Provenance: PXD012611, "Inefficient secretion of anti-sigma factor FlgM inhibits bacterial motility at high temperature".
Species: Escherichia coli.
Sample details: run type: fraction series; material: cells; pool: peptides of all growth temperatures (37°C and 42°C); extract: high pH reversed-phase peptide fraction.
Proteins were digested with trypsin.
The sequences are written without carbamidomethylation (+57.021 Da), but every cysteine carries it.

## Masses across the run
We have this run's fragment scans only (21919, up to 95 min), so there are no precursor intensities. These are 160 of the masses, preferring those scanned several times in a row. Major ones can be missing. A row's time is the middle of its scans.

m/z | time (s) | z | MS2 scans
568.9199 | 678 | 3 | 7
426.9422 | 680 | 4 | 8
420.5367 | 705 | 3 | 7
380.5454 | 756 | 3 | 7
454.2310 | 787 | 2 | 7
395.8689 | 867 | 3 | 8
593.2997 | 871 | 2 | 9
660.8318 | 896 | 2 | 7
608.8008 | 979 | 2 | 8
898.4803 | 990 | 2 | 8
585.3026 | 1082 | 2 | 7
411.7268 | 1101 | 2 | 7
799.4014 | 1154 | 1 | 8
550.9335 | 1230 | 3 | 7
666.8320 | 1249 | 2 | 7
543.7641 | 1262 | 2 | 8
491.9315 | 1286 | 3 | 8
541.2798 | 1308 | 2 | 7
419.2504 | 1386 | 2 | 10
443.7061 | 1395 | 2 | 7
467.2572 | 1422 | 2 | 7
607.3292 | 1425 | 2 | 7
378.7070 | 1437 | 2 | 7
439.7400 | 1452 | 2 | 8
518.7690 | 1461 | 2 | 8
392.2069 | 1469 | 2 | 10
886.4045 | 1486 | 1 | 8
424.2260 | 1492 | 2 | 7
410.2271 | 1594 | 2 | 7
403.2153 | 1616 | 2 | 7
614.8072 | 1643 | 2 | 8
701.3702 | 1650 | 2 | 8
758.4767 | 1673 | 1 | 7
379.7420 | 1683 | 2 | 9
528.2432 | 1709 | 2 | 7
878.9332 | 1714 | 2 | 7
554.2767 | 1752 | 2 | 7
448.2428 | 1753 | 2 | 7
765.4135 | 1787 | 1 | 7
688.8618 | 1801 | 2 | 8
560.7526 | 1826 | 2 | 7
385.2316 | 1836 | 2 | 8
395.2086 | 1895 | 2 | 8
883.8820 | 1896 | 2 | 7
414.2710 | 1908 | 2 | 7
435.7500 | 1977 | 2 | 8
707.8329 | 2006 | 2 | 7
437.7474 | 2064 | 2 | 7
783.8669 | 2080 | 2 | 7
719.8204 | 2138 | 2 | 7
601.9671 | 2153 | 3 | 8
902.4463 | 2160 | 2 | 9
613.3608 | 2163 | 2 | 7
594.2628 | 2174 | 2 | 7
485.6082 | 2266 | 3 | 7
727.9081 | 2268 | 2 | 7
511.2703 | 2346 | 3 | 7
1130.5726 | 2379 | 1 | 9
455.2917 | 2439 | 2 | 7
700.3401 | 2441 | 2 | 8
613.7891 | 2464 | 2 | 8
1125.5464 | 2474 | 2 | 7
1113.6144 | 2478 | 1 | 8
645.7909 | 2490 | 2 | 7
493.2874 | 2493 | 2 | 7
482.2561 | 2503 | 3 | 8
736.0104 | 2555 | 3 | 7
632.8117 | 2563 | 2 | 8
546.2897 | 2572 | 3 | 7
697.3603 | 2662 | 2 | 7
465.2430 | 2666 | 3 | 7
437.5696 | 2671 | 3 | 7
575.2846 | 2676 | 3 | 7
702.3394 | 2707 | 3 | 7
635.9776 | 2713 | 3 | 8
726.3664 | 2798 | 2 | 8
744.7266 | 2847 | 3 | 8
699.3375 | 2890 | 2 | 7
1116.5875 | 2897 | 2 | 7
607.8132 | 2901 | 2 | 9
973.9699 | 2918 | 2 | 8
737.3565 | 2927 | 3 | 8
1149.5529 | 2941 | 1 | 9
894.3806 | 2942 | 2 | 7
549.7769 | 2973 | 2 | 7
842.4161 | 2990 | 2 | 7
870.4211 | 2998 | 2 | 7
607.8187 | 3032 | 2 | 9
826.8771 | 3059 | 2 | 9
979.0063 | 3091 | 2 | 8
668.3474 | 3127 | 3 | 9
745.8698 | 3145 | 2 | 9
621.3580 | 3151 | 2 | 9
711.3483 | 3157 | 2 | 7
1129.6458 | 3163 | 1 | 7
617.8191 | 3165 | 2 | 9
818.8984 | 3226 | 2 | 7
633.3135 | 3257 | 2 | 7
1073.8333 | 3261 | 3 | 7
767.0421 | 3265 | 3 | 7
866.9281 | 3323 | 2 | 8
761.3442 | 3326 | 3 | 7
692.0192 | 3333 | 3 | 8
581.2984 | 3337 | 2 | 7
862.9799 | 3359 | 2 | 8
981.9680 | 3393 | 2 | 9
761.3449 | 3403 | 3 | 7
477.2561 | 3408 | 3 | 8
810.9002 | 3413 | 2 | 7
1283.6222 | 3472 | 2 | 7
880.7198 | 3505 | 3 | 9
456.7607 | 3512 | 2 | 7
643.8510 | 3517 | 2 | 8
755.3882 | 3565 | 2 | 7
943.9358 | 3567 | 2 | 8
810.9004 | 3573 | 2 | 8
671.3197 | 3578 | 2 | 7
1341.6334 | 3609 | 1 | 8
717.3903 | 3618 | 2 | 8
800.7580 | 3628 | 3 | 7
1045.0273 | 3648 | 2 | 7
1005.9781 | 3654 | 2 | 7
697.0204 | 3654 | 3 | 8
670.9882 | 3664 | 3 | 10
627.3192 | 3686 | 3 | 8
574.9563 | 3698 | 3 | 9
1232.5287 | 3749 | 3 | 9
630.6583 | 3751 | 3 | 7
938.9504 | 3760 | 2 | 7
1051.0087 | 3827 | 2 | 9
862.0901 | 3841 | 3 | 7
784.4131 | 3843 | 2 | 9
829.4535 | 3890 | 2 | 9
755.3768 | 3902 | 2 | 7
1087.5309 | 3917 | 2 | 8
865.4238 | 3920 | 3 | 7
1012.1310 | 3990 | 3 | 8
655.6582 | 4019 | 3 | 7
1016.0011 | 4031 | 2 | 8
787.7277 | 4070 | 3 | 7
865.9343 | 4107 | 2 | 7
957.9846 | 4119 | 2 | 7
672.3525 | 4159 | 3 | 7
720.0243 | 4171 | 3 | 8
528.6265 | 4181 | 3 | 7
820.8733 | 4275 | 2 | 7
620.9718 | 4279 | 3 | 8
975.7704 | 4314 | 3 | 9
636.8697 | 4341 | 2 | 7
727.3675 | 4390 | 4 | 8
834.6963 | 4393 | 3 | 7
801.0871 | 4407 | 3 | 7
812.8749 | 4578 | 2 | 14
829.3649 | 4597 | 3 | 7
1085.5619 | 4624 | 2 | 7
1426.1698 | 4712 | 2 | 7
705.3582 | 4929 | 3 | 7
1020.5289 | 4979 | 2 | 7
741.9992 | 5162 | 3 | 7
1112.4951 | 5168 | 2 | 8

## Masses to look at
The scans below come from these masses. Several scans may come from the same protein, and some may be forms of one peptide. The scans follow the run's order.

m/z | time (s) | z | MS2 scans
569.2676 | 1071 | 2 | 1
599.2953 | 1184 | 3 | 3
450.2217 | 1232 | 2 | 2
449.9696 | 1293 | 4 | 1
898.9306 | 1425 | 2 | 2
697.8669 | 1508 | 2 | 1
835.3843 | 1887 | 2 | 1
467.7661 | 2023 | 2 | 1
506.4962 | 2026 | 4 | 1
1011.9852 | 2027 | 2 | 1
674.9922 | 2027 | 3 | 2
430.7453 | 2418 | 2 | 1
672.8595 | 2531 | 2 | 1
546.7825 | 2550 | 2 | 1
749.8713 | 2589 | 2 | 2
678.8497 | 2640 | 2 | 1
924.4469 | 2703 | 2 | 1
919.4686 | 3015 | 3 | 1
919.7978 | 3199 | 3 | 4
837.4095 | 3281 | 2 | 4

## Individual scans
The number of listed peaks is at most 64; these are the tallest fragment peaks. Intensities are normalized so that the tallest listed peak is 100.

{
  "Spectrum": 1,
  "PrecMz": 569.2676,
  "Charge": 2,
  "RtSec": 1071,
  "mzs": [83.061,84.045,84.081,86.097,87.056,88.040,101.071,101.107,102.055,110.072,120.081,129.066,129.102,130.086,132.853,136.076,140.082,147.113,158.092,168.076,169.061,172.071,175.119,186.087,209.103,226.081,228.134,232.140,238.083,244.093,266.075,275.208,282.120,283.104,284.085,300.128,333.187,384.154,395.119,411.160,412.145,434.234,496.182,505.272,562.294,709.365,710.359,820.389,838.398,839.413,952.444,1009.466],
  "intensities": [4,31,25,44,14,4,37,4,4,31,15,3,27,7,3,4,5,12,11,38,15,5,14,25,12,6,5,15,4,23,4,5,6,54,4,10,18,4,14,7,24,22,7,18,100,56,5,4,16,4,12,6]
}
Potential peptides:
  QGNEFGATTGR	confident
Source protein: Adenylosuccinate synthetase (purA, P0A7D6)
Peaks accounted for: imm E-H2O 84.045, imm N 87.056, a1 101.071, imm E 102.055, imm F 120.081, int(GA) 129.066, a2 158.092, b2-H2O 168.076, b2-NH3 169.061, int(GN) 172.071, y1 175.119, b2 186.087, int(NE-H2O) 226.081, y2 232.140, int(NE) 244.093, b3-H2O 282.120, b3-NH3 283.104, b3 300.128, y3 333.187, b4-H2O 411.160, b4-NH3 412.145, y4 434.234, y5 505.272, y6 562.294, y7 709.365, y8-H2O 820.389, y8 838.398, y9 952.444, y10 1009.466

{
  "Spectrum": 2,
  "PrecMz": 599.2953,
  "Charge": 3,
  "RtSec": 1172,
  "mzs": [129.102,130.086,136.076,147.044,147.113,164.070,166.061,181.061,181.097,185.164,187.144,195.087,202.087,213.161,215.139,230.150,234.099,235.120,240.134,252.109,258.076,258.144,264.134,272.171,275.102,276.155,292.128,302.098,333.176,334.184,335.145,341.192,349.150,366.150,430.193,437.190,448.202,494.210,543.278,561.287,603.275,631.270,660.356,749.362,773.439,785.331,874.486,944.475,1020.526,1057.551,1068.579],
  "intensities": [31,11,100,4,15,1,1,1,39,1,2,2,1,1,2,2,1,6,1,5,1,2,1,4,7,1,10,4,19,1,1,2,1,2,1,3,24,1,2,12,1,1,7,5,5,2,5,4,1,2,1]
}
Potential peptides:
  YQGGHNAGHTLVIN(+0.98)GEK	confident
Source protein: Adenylosuccinate synthetase (purA, P0A7D6)
Peaks accounted for: y1-H2O 129.102, y1-NH3 130.086, imm Y 136.076, y1 147.113, int(LV-CO) 185.164, int(TL-CO) 187.144, int(GH) 195.087, int(LV) 213.161, int(TL) 215.139, int(HN) 252.109, y2-H2O 258.144, a2 264.134, b2-NH3 275.102, y2 276.155, b2 292.128, int(N(+0.98)GE) 302.098, y3 333.176, b3 349.150, int(GGHN) 366.150, y4-H2O 430.193, y4 448.202, y5-H2O 543.278, y5 561.287, y6 660.356, y7 773.439, b8 785.331, y8 874.486

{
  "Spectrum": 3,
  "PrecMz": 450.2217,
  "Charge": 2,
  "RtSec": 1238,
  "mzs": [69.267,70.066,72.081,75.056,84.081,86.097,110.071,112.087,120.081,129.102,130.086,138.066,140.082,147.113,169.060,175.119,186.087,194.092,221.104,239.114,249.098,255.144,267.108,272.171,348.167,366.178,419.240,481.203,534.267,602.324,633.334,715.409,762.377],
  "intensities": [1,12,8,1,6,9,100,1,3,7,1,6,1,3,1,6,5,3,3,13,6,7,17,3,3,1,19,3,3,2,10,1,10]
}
Potential peptides:
  HEVDFPR	confident
Source protein: L-serine dehydratase 1 (sdaA, P16095)
Peaks accounted for: imm P 70.066, imm V 72.081, imm H 110.071, imm R-NH3 112.087, imm F 120.081, y1 175.119, a2 239.114, b2-H2O 249.098, y2-NH3 255.144, b2 267.108, y2 272.171, b3-H2O 348.167, b3 366.178, y3 419.240, b4 481.203, y4 534.267, y5 633.334, y6 762.377

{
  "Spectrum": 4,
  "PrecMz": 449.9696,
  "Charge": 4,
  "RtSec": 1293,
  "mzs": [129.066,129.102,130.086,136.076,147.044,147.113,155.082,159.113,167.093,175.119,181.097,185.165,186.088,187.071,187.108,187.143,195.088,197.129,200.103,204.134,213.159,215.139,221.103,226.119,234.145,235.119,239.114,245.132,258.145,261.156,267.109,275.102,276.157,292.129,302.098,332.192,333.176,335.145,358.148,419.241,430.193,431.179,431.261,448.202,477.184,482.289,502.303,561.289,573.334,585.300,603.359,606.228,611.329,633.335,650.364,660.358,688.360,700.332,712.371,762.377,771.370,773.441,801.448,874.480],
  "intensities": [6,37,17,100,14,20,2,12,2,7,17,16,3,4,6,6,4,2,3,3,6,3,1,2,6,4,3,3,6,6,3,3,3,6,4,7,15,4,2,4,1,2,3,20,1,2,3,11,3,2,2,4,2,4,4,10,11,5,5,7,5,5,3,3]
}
Relative to scan 2, this peptide measures about 0.99 Da heavier. The peaks in common include scan 2's y1, y2, y3, y4, y5, y6, y7 and y8.
Potential peptides:
  YQGGHN(+0.98)AGHTLVIN(+0.98)GEK	probable
Source protein: Adenylosuccinate synthetase (purA, P0A7D6)
Peaks accounted for: int(AG) 129.066, y1-H2O 129.102, y1-NH3 130.086, imm Y 136.076, y1 147.113, y3++ 167.093, int(LV-CO) 185.165, int(QG) 186.088, int(N(+0.98)A) 187.071, int(TL-CO) 187.143, int(GH) 195.088, int(TL-H2O) 197.129, int(LV) 213.159, int(TL) 215.139, int(HT-H2O) 221.103, int(HT) 239.114, y2-H2O 258.145, b2-NH3 275.102, y2 276.157, b2 292.129, int(N(+0.98)GE) 302.098, y3 333.176, y4-H2O 430.193, y4-NH3 431.179, y4 448.202, y5 561.289, y6 660.358, y7 773.441, y8 874.480

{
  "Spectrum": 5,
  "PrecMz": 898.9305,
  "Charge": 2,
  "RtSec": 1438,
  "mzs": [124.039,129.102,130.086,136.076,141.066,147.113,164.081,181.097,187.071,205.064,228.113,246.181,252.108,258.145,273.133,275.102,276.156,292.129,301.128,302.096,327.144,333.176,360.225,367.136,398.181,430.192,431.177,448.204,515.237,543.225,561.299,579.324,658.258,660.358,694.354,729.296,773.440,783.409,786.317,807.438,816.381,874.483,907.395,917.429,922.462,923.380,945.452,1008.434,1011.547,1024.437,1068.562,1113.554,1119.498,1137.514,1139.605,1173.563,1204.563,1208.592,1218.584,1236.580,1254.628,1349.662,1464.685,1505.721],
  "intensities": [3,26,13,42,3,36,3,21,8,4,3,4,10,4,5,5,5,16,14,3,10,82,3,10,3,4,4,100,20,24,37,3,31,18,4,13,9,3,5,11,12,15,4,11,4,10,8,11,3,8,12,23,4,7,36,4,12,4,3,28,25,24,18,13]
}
The same neutral mass as scan 4, at another charge, but 2 min later. Recurring here: scan 4's b2, y1, y2, y3, y4, y6, y7 and y8.
Potential peptides:
  YQGGHN(+0.98)AGHTLVIN(+0.98)GEK	confident
Source protein: Adenylosuccinate synthetase (purA, P0A7D6)
Peaks accounted for: y1-H2O 129.102, y1-NH3 130.086, imm Y 136.076, y1 147.113, int(N(+0.98)A) 187.071, int(GGH) 252.108, y2-H2O 258.145, b2-NH3 275.102, y2 276.156, b2 292.129, int(N(+0.98)GE) 302.096, y3 333.176, int(GGHN(+0.98)) 367.136, y4-H2O 430.192, y4-NH3 431.177, y4 448.204, a5 515.237, b5 543.225, y11-H2O++ 561.299, b6 658.258, y6 660.358, b7 729.296, y7 773.440, b8 786.317, y8 874.483, b9 923.380, y9 1011.547, y10 1068.562, b11-H2O 1119.498, b11 1137.514, y11 1139.605, b12 1236.580, y12 1254.628, b13 1349.662, b14 1464.685, y15 1505.721

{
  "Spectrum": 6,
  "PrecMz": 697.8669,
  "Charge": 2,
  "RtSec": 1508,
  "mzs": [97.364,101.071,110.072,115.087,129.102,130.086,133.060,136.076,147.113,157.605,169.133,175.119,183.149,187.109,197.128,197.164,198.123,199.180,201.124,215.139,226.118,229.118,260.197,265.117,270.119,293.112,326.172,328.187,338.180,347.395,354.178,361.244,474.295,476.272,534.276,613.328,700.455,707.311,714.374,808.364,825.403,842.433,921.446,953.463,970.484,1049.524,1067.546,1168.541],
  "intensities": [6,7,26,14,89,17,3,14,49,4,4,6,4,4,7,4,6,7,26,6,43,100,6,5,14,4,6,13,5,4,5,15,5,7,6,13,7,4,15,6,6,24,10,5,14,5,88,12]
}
Potential peptides:
  IDVPQQTHDTLK	confident
Source protein: 5-amino-6-(5-phospho-D-ribitylamino)uracil phosphatase YigB (yigB, P0ADP0)
Peaks accounted for: imm Q 101.071, imm H 110.072, y1-H2O 129.102, y1-NH3 130.086, y1 147.113, int(VP-CO) 169.133, int(VP) 197.128, int(PQ-CO) 198.123, a2 201.124, int(TL) 215.139, int(PQ) 226.118, b2 229.118, y2 260.197, b3 328.187, int(PQQ) 354.178, y3 361.244, y4 476.272, y9++ 534.276, y5 613.328, int(PQQTHD) 707.311, y6 714.374, y7-NH3 825.403, y7 842.433, y8-NH3 953.463, y8 970.484, y9-H2O 1049.524, y9 1067.546

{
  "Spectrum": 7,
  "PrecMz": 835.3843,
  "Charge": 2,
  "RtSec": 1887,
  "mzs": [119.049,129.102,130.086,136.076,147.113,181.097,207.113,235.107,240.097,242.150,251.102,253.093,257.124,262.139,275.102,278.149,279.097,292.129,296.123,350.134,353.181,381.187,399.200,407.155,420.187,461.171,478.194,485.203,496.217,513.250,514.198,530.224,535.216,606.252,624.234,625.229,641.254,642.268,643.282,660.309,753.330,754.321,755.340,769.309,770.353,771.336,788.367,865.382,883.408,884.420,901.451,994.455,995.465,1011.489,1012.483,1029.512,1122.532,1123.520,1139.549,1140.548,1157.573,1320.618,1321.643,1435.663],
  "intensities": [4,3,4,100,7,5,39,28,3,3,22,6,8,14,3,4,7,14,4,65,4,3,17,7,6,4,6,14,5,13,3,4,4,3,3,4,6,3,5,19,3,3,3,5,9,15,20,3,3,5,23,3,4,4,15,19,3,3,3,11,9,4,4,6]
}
Potential peptides:
  YADYQQIQFNHDK	confident
Source protein: Glucans biosynthesis protein G (mdoG, P67556)
Peaks accounted for: y1-H2O 129.102, y1-NH3 130.086, imm Y 136.076, y1 147.113, a2 207.113, b2 235.107, int(QI) 242.150, int(DY-CO) 251.102, int(HD) 253.093, int(QQ) 257.124, y2 262.139, int(DY) 279.097, int(YQ) 292.129, b3 350.134, y3-H2O 381.187, y3 399.200, int(DYQ) 407.155, int(YQQ) 420.187, int(ADYQ) 478.194, y4-NH3 496.217, int(DYQQ) 535.216, b5-NH3 624.234, b5 641.254, y5-NH3 643.282, y5 660.309, b12-H2O++ 753.330, b6 769.309, y6-H2O 770.353, y6-NH3 771.336, y6 788.367, y7-NH3 884.420, y7 901.451, y8-NH3 1012.483, y8 1029.512, y9-H2O 1139.549, y9-NH3 1140.548, y9 1157.573, y11 1435.663

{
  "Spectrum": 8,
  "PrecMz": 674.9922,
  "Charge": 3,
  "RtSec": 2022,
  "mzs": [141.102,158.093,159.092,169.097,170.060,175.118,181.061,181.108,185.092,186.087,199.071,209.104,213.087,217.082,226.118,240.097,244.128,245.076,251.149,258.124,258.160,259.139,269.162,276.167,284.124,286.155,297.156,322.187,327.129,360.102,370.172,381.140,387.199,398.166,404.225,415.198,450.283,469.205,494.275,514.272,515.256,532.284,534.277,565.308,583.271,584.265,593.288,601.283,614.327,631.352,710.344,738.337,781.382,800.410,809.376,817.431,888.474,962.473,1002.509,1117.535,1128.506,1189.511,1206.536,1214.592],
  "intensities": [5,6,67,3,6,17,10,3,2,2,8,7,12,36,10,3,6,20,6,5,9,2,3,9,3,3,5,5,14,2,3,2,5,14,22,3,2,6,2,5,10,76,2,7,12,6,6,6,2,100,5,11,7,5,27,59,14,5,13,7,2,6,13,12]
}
Potential peptides:
  DEDKLHAPDNAWVQQTR	confident
Source protein: Glucans biosynthesis protein G (mdoG, P67556)
Peaks accounted for: int(AP-CO) 141.102, y1-NH3 158.093, imm W 159.092, int(AP) 169.097, y1 175.118, int(HA-CO) 181.108, int(PD-CO) 185.092, int(NA) 186.087, int(HA) 209.104, int(PD) 213.087, a2 217.082, int(DK) 244.128, b2 245.076, int(LH) 251.149, int(AW) 258.124, int(WV-CO) 258.160, y2-NH3 259.139, y2 276.167, int(APD) 284.124, int(WV) 286.155, int(LHA) 322.187, int(PDN) 327.129, b3 360.102, y3-NH3 387.199, int(APDN) 398.166, y3 404.225, int(KLHA) 450.283, int(DKLH) 494.275, y4-H2O 514.272, y4-NH3 515.256, y4 532.284, b5-H2O 583.271, b5 601.283, y5-NH3 614.327, y5 631.352, a6 710.344, b6 738.337, a7 781.382, y6-NH3 800.410, b7 809.376, y6 817.431, y7 888.474, y8 1002.509, y9 1117.535, b11-NH3 1189.511, b11 1206.536, y10 1214.592

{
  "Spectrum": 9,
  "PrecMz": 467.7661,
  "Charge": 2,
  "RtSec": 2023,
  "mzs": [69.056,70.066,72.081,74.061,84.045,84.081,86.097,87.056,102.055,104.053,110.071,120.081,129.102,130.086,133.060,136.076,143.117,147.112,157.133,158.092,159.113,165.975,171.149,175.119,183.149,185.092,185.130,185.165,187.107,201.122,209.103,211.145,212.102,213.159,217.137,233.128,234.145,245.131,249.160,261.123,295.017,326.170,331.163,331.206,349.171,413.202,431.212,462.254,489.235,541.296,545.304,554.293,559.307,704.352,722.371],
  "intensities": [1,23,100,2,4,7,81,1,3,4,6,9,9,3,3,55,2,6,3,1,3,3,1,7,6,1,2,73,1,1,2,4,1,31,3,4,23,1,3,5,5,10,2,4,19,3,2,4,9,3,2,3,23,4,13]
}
Potential peptides:
  VLYPIN(+0.98)SK	confident
Source protein: Glucans biosynthesis protein G (mdoG, P67556)
Peaks accounted for: imm P 70.066, imm V 72.081, imm K-NH3 84.081, imm L/I 86.097, y1-H2O 129.102, y1-NH3 130.086, imm Y 136.076, y1 147.112, int(PI-CO) 183.149, a2 185.165, int(PI) 211.145, b2 213.159, int(YP-CO) 233.128, y2 234.145, int(YP) 261.123, int(PIN(+0.98)) 326.170, y3-H2O 331.163, y3 349.171, int(PIN(+0.98)S) 413.202, y4 462.254, int(YPIN(+0.98)) 489.235, y5-H2O 541.296, y5 559.307, y6 722.371

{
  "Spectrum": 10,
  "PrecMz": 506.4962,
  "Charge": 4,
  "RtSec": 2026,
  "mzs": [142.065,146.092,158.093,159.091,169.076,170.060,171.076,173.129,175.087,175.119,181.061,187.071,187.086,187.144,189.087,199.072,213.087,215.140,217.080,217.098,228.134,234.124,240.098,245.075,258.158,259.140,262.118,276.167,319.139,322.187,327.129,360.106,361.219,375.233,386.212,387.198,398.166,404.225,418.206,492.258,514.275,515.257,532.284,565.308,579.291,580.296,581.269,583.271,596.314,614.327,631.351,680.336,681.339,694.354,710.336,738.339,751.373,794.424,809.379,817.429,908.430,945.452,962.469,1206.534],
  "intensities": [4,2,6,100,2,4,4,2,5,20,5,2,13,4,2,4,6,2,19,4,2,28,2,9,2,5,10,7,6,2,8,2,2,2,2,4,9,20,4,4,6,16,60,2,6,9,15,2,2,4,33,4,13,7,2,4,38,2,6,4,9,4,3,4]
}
The same neutral mass as scan 8, at another charge and at about the same time. Shared peaks include that scan's b7, b11, y1, y2, y3, y4, y5 and y6.
Potential peptides:
  DEDKLHAPDNAWVQQTR	confident
Source protein: Glucans biosynthesis protein G (mdoG, P67556)
Peaks accounted for: y1-NH3 158.093, imm W 159.091, y1 175.119, int(PD) 213.087, a2 217.080, int(VQ) 228.134, b2 245.075, y2-H2O 258.158, y2-NH3 259.140, y2 276.167, int(LHA) 322.187, int(PDN) 327.129, b3 360.106, y3-H2O 386.212, y3-NH3 387.198, int(APDN) 398.166, y3 404.225, y4-H2O 514.275, y4-NH3 515.257, y4 532.284, b15+++ 583.271, y5-NH3 614.327, y5 631.351, b6 738.339, b7 809.379, y6 817.429, b11 1206.534
Probably co-isolated: NFGLYNER (2+, m/z 506.75): b2 262.118, b3 319.139, y3 418.206, y4 581.269, y5 694.354, y6 751.373

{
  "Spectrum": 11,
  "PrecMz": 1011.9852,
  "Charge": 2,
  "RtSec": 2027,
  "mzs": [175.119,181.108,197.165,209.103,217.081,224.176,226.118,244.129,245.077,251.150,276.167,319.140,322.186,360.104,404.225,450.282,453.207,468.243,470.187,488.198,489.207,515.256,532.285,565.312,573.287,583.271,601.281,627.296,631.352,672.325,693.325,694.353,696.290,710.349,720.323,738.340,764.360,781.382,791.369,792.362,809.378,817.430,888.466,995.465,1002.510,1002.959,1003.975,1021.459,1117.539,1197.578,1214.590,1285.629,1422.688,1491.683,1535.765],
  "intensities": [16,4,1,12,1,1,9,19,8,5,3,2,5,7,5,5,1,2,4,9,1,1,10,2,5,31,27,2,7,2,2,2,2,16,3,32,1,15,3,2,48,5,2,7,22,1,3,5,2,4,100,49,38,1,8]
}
The same neutral mass as scan 10, at another charge and at about the same time. The peaks in common include scan 10's b6, b7, y1, y2, y3, y4, y5 and y6.
Potential peptides:
  DEDKLHAPDNAWVQQTR	confident
Source protein: Glucans biosynthesis protein G (mdoG, P67556)
Peaks accounted for: y1 175.119, int(HA-CO) 181.108, int(HA) 209.103, a2 217.081, int(DK) 244.129, b2 245.077, int(LH) 251.150, y2 276.167, int(LHA) 322.186, b3 360.104, y3 404.225, int(KLHA) 450.282, b4-H2O 470.187, b4 488.198, y4-NH3 515.256, y4 532.285, a5 573.287, b5-H2O 583.271, b5 601.281, y5 631.352, a6 710.349, b6 738.340, a7 781.382, b7-H2O 791.369, b7 809.378, y6 817.430, y7 888.466, y8 1002.510, b9 1021.459, y9 1117.539, y10 1214.590, y11 1285.629, y12 1422.688, b13 1491.683, y13 1535.765

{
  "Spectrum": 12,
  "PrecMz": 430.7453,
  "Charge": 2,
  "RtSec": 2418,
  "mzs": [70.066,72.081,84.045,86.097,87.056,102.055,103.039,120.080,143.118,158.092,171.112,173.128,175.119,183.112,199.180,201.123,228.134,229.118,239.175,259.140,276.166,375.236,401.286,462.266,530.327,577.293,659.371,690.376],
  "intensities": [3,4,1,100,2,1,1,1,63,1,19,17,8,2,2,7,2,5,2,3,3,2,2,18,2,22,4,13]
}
Potential peptides:
  GLLDSVTR	confident
Source protein: L-serine dehydratase 1 (sdaA, P16095)
Peaks accounted for: imm V 72.081, imm L/I 86.097, a2 143.118, y1-NH3 158.092, b2 171.112, int(VT-CO) 173.128, y1 175.119, int(VT-H2O) 183.112, int(VT) 201.123, int(LD) 229.118, y2-NH3 259.140, y2 276.166, y3 375.236, y4 462.266, y5 577.293, y6 690.376

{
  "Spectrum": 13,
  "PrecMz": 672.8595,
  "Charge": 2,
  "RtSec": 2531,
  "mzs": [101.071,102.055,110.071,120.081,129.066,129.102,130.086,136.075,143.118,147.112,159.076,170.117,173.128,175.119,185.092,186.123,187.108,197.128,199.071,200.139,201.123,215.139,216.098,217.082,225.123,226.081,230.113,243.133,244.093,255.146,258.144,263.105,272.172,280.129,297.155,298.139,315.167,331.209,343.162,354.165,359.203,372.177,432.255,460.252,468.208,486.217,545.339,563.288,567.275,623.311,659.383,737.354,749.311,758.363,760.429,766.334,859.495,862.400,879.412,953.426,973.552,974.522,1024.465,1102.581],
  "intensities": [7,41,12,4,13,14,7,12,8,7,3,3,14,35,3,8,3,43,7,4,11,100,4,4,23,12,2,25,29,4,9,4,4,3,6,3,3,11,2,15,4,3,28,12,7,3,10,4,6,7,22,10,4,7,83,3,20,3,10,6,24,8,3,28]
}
Potential peptides:
  EIENVTNITGVR	confident
Source protein: Sulfur carrier protein FdhD (fdhD, Q8X8B5)
Peaks accounted for: a1 102.055, int(TG) 159.076, int(VT-CO) 173.128, y1 175.119, int(VT) 201.123, a2 215.139, int(TN) 216.098, b2-H2O 225.123, int(EN-H2O) 226.081, b2 243.133, int(EN) 244.093, int(TGV) 258.144, int(NVT-H2O) 297.155, int(NVT) 315.167, y3 331.209, int(ENV) 343.162, b3-H2O 354.165, b3 372.177, y4 432.255, b4-H2O 468.208, b4 486.217, y5 545.339, b5-H2O 567.275, y6 659.383, y7 760.429, y8 859.495, y10 1102.581
Probably co-isolated: QEEHIELIASENYTSPR (3+, m/z 672.66): y2 272.172, y3 359.203, y4 460.252, y5 623.311, y6 737.354, b6 766.334, y8 953.426, y9 1024.465

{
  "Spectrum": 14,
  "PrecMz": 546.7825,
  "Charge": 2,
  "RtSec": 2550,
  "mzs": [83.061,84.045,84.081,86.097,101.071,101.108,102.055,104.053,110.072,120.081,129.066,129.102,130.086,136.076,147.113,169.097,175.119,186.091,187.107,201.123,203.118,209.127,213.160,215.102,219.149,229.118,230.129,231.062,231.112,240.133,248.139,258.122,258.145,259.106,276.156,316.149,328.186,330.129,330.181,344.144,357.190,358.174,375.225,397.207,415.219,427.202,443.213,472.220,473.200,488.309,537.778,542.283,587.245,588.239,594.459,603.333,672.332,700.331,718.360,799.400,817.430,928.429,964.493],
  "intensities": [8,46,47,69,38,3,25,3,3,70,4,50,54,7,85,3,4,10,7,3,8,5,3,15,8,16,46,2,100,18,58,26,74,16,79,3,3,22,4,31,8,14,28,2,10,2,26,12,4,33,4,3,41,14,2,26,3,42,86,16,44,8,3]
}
Potential peptides:
  QFVDDLVEK	confident
Source protein: L-serine dehydratase 1 (sdaA, P16095)
Peaks accounted for: imm E-H2O 84.045, imm K-NH3 84.081, imm L/I 86.097, a1 101.071, imm K 101.108, imm E 102.055, imm F 120.081, y1-H2O 129.102, y1-NH3 130.086, y1 147.113, int(VD-CO) 187.107, int(DL-CO) 201.123, int(LV) 213.160, int(VD) 215.102, int(DL) 229.118, int(DD) 231.062, a2 248.139, b2-H2O 258.122, y2-H2O 258.145, b2-NH3 259.106, y2 276.156, int(DLV) 328.186, int(VDD) 330.129, int(DDL) 344.144, b3-H2O 357.190, b3-NH3 358.174, y3 375.225, int(VDDL) 443.213, b4-H2O 472.220, b4-NH3 473.200, y4 488.309, parent-H2O++ 537.778, b5-H2O 587.245, y5 603.333, b6-H2O 700.331, y6 718.360, b7-H2O 799.400, y7 817.430, b8-H2O 928.429, y8 964.493

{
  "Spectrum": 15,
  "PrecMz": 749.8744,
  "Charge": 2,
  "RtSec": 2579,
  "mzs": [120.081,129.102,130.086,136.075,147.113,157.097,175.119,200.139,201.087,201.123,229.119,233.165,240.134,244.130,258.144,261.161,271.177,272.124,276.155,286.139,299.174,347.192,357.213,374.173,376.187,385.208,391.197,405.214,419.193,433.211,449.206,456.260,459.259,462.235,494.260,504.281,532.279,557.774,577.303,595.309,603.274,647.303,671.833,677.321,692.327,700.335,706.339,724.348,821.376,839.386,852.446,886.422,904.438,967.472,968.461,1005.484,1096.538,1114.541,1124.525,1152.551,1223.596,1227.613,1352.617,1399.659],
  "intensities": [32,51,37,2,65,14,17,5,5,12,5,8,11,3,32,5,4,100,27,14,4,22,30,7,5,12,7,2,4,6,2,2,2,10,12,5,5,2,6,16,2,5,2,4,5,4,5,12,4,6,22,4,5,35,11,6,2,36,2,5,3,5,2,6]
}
Potential peptides:
  VGDLFDKETFAEK	confident
Source protein: Adenylosuccinate synthetase (purA, P0A7D6)
Peaks accounted for: imm F 120.081, a2 129.102, y1-NH3 130.086, y1 147.113, b2 157.097, int(AE) 201.087, int(DL-CO) 201.123, int(DL) 229.119, int(LF-CO) 233.165, a3 244.130, y2-H2O 258.144, int(LF) 261.161, b3 272.124, y2 276.155, int(GDL) 286.139, y3 347.192, a4 357.213, int(DLF) 376.187, b4 385.208, int(FDK) 391.197, int(GDLF) 433.211, int(ETFA) 449.206, y4 494.260, a5 504.281, b5 532.279, y9++ 557.774, y5-H2O 577.303, y5 595.309, b6 647.303, y11++ 671.833, y12++ 700.335, y6-H2O 706.339, y6 724.348, y7 852.446, b8-H2O 886.422, b8 904.438, y8 967.472, b9 1005.484, y9-H2O 1096.538, y9 1114.541, b10 1152.551, b11 1223.596

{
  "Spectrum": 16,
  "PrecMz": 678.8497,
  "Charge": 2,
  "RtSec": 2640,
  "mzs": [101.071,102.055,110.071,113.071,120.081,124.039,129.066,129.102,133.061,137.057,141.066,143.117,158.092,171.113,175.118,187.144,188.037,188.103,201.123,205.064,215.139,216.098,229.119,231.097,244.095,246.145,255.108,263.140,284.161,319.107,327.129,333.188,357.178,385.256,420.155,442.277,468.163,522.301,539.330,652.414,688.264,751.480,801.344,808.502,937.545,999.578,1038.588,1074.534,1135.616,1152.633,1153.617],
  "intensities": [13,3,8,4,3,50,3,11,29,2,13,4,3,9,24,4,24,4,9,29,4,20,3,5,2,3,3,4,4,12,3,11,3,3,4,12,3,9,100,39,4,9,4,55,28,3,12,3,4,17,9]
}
Potential peptides:
  GM(+15.99)NTEGVLPGPLR	confident
Source protein: L-serine dehydratase 1 (sdaA, P16095)
Peaks accounted for: imm E 102.055, b2-CH4SO 141.066, y1-NH3 158.092, y1 175.118, int(NT-CO) 188.103, b2 205.064, int(NT) 216.098, int(TE) 231.097, b3-CH4SO 255.108, b3 319.107, y3 385.256, b4 420.155, y4 442.277, y5-NH3 522.301, y5 539.330, y6 652.414, b7-NH3 688.264, y7 751.480, b8-NH3 801.344, y8 808.502, y9 937.545, y10 1038.588, y11-NH3 1135.616, y11 1152.633

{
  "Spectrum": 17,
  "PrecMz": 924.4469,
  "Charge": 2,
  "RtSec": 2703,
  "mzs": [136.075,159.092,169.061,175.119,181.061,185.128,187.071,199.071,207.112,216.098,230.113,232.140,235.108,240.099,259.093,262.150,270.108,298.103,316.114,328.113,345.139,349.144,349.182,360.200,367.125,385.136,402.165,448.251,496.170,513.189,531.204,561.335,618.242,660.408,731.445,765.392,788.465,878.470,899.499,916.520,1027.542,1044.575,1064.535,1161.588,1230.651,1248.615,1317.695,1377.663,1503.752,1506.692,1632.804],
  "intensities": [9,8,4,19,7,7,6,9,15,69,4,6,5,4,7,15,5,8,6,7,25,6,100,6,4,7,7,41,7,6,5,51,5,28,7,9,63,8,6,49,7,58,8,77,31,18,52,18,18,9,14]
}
Potential peptides:
  SQEGESWQQGAVLVSSR	confident
Source protein: Sulfur carrier protein FdhD (fdhD, Q8X8B5)
Peaks accounted for: imm W 159.092, int(EG-H2O) 169.061, y1 175.119, int(EG) 187.071, b2-NH3 199.071, b2 216.098, y2 262.150, int(EGE-H2O) 298.103, int(EGE) 316.114, b3-NH3 328.113, b3 345.139, y3 349.182, b4-NH3 385.136, b4 402.165, y4 448.251, b5-H2O 513.189, b5 531.204, y5 561.335, b6 618.242, y6 660.408, y7 731.445, y8 788.465, y9-NH3 899.499, y9 916.520, y10-NH3 1027.542, y10 1044.575, y11 1230.651, y12 1317.695, y14 1503.752, y15 1632.804

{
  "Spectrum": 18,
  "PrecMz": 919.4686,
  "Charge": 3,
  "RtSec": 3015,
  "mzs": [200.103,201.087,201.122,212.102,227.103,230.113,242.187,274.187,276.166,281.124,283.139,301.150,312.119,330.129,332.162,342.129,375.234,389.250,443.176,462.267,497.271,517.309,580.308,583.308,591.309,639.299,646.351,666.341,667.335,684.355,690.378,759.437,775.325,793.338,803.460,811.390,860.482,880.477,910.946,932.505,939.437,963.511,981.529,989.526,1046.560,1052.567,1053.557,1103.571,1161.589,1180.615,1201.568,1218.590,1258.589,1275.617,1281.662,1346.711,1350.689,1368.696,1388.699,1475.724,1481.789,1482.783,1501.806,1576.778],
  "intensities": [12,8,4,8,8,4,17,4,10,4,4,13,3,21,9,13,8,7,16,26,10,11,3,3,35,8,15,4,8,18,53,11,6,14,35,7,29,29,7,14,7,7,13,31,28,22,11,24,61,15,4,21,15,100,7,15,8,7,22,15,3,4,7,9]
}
Potential peptides:
  KLPEDTPVTAQTSIGDNGEIVESTVR	confident
Source protein: Glucans biosynthesis protein G (mdoG, P67556)
Peaks accounted for: int(AQ) 200.103, int(VT) 201.122, int(QT-H2O) 212.102, int(PE) 227.103, int(QT) 230.113, b2 242.187, y2 274.187, int(TAQ-H2O) 283.139, int(TAQ) 301.150, int(PED) 342.129, y3 375.234, int(PEDT) 443.176, y4 462.267, int(PVTAQ) 497.271, b5 583.308, y5 591.309, int(PEDTPV) 639.299, b6-H2O 666.341, b6-NH3 667.335, b6 684.355, y6 690.378, y7 803.460, b8 880.477, y8 932.505, b9-H2O 963.511, b9 981.529, y9 989.526, b10 1052.567, y10 1103.571, b11 1180.615, y11-NH3 1201.568, y11 1218.590, y12-NH3 1258.589, y12 1275.617, b12 1281.662, b13-H2O 1350.689, b13 1368.696, y13 1388.699, y14 1475.724, b14 1481.789, b14 13C 1482.783, y15 1576.778

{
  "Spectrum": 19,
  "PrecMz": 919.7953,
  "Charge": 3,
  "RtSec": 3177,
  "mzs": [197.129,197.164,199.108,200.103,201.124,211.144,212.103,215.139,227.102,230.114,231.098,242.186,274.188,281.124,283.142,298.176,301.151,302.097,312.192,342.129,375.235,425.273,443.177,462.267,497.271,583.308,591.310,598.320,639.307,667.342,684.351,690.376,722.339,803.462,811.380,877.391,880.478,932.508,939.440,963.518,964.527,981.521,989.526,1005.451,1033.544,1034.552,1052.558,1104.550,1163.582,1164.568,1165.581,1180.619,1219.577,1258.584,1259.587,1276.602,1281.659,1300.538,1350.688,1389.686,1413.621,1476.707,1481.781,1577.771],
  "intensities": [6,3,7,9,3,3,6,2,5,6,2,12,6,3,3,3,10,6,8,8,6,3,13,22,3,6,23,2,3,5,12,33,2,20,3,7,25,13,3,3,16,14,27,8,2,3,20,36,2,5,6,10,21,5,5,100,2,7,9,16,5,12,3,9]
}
Against scan 18, the neutral mass is about 0.98 Da heavier. The peaks in common include that scan's y2, y3, y4, y5, y6, y7, y8 and y9. Moved by the same mass: scan 18's y10 to 1104.550, y11 to 1219.577, y12 to 1276.602, y13 to 1389.686, y14 to 1476.707.
Potential peptides:
  KLPEDTPVTAQTSIGDN(+0.98)GEIVESTVR	confident
Source protein: Glucans biosynthesis protein G (mdoG, P67556)
Peaks accounted for: int(PV) 197.129, int(TP) 199.108, int(AQ) 200.103, int(VT) 201.124, int(LP) 211.144, int(QT-H2O) 212.103, int(PE) 227.102, int(QT) 230.114, b2 242.186, y2 274.188, int(TAQ-H2O) 283.142, int(TPV) 298.176, int(TAQ) 301.151, int(N(+0.98)GE) 302.097, int(PED) 342.129, y3 375.235, int(PEDT) 443.177, y4 462.267, int(PVTAQ) 497.271, b5 583.308, y5 591.310, int(PVTAQT) 598.320, b6 684.351, y6 690.376, y7 803.462, b8 880.478, y8 932.508, b9-H2O 963.518, b9 981.521, y9 989.526, b10-H2O 1034.552, b10 1052.558, y10 1104.550, b11-NH3 1163.582, b11 1180.619, y11 1219.577, y12-NH3 1259.587, y12 1276.602, b12 1281.659, b13-H2O 1350.688, y13 1389.686, y14 1476.707, b14 1481.781, y15 1577.771

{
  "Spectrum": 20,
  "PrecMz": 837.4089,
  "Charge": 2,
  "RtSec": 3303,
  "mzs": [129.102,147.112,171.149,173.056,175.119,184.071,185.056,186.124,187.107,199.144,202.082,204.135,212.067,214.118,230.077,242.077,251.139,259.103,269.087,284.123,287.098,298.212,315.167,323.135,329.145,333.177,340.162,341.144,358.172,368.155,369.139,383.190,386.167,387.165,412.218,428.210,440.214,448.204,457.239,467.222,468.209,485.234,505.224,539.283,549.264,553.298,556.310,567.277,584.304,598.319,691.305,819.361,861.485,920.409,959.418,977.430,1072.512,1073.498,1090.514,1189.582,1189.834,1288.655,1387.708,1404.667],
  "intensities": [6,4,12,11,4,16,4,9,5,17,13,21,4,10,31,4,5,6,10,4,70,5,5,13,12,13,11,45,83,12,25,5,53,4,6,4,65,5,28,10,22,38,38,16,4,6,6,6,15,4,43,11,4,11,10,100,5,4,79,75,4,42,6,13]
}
Potential peptides:
  GN(+0.98)NVVVLGTQWGDEGK	confident
Source protein: Adenylosuccinate synthetase (purA, P0A7D6)
Peaks accounted for: y1-H2O 129.102, y1 147.112, int(VV-CO) 171.149, b2 173.056, y2-H2O 186.124, y2-NH3 187.107, int(VV) 199.144, int(N(+0.98)N-CO) 202.082, y2 204.135, int(NV) 214.118, int(N(+0.98)N) 230.077, a3 259.103, b3-H2O 269.087, b3 287.098, int(VVV) 298.212, y3-H2O 315.167, int(N(+0.98)NV) 329.145, y3 333.177, a4 358.172, b4-H2O 368.155, b4-NH3 369.139, b4 386.167, int(N(+0.98)NVV) 428.210, y4 448.204, a5 457.239, b5-H2O 467.222, b5-NH3 468.209, b5 485.234, y5 505.224, a6 556.310, b6-NH3 567.277, b6 584.304, y6 691.305, y7 819.361, y8 920.409, y9-H2O 959.418, y9 977.430, y10-H2O 1072.512, y10-NH3 1073.498, y10 1090.514, y11 1189.582, y12 1288.655, y13 1387.708

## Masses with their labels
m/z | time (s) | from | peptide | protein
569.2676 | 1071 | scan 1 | QGNEFGATTGR | purA
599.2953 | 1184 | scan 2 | YQGGHNAGHTLVIN(+0.98)GEK | purA
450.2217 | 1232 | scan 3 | HEVDFPR | sdaA
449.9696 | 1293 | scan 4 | YQGGHN(+0.98)AGHTLVIN(+0.98)GEK | purA
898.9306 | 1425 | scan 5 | YQGGHN(+0.98)AGHTLVIN(+0.98)GEK | purA
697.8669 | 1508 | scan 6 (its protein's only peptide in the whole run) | IDVPQQTHDTLK | yigB (rests on one peptide)
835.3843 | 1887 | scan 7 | YADYQQIQFNHDK | mdoG
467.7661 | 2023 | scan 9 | VLYPIN(+0.98)SK | mdoG
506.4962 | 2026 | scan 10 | DEDKLHAPDNAWVQQTR | mdoG
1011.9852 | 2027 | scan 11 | DEDKLHAPDNAWVQQTR | mdoG
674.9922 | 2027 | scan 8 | DEDKLHAPDNAWVQQTR | mdoG
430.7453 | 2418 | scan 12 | GLLDSVTR | sdaA
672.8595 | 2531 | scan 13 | EIENVTNITGVR | fdhD
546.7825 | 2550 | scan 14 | QFVDDLVEK | sdaA
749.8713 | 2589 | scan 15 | VGDLFDKETFAEK | purA
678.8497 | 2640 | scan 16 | GM(+15.99)NTEGVLPGPLR | sdaA
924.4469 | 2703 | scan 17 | SQEGESWQQGAVLVSSR | fdhD
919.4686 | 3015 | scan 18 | KLPEDTPVTAQTSIGDNGEIVESTVR | mdoG
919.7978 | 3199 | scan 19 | KLPEDTPVTAQTSIGDN(+0.98)GEIVESTVR | mdoG
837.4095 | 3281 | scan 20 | GN(+0.98)NVVVLGTQWGDEGK | purA

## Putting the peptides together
- Scans 1, 2, 4, 5, 15 and 20: 4 peptides of Adenylosuccinate synthetase (purA, P0A7D6). These scans cover residues 2-17, 34-50, 149-161 and 294-304 of its 432 residues.
- Scans 3, 12, 14 and 16: 4 peptides of L-serine dehydratase 1 (sdaA, P16095). These scans cover residues 28-44, 103-109 and 223-235 of its 454 residues.
- Scans 7, 8, 9, 10, 11, 18 and 19: 4 peptides of Glucans biosynthesis protein G (mdoG, P67556). These scans cover residues 56-68, 135-142, 390-406 and 438-463 of its 511 residues.
- Scans 13 and 17: 2 peptides of Sulfur carrier protein FdhD (fdhD, Q8X8B5). These scans cover residues 8-19 and 203-219 of its 277 residues.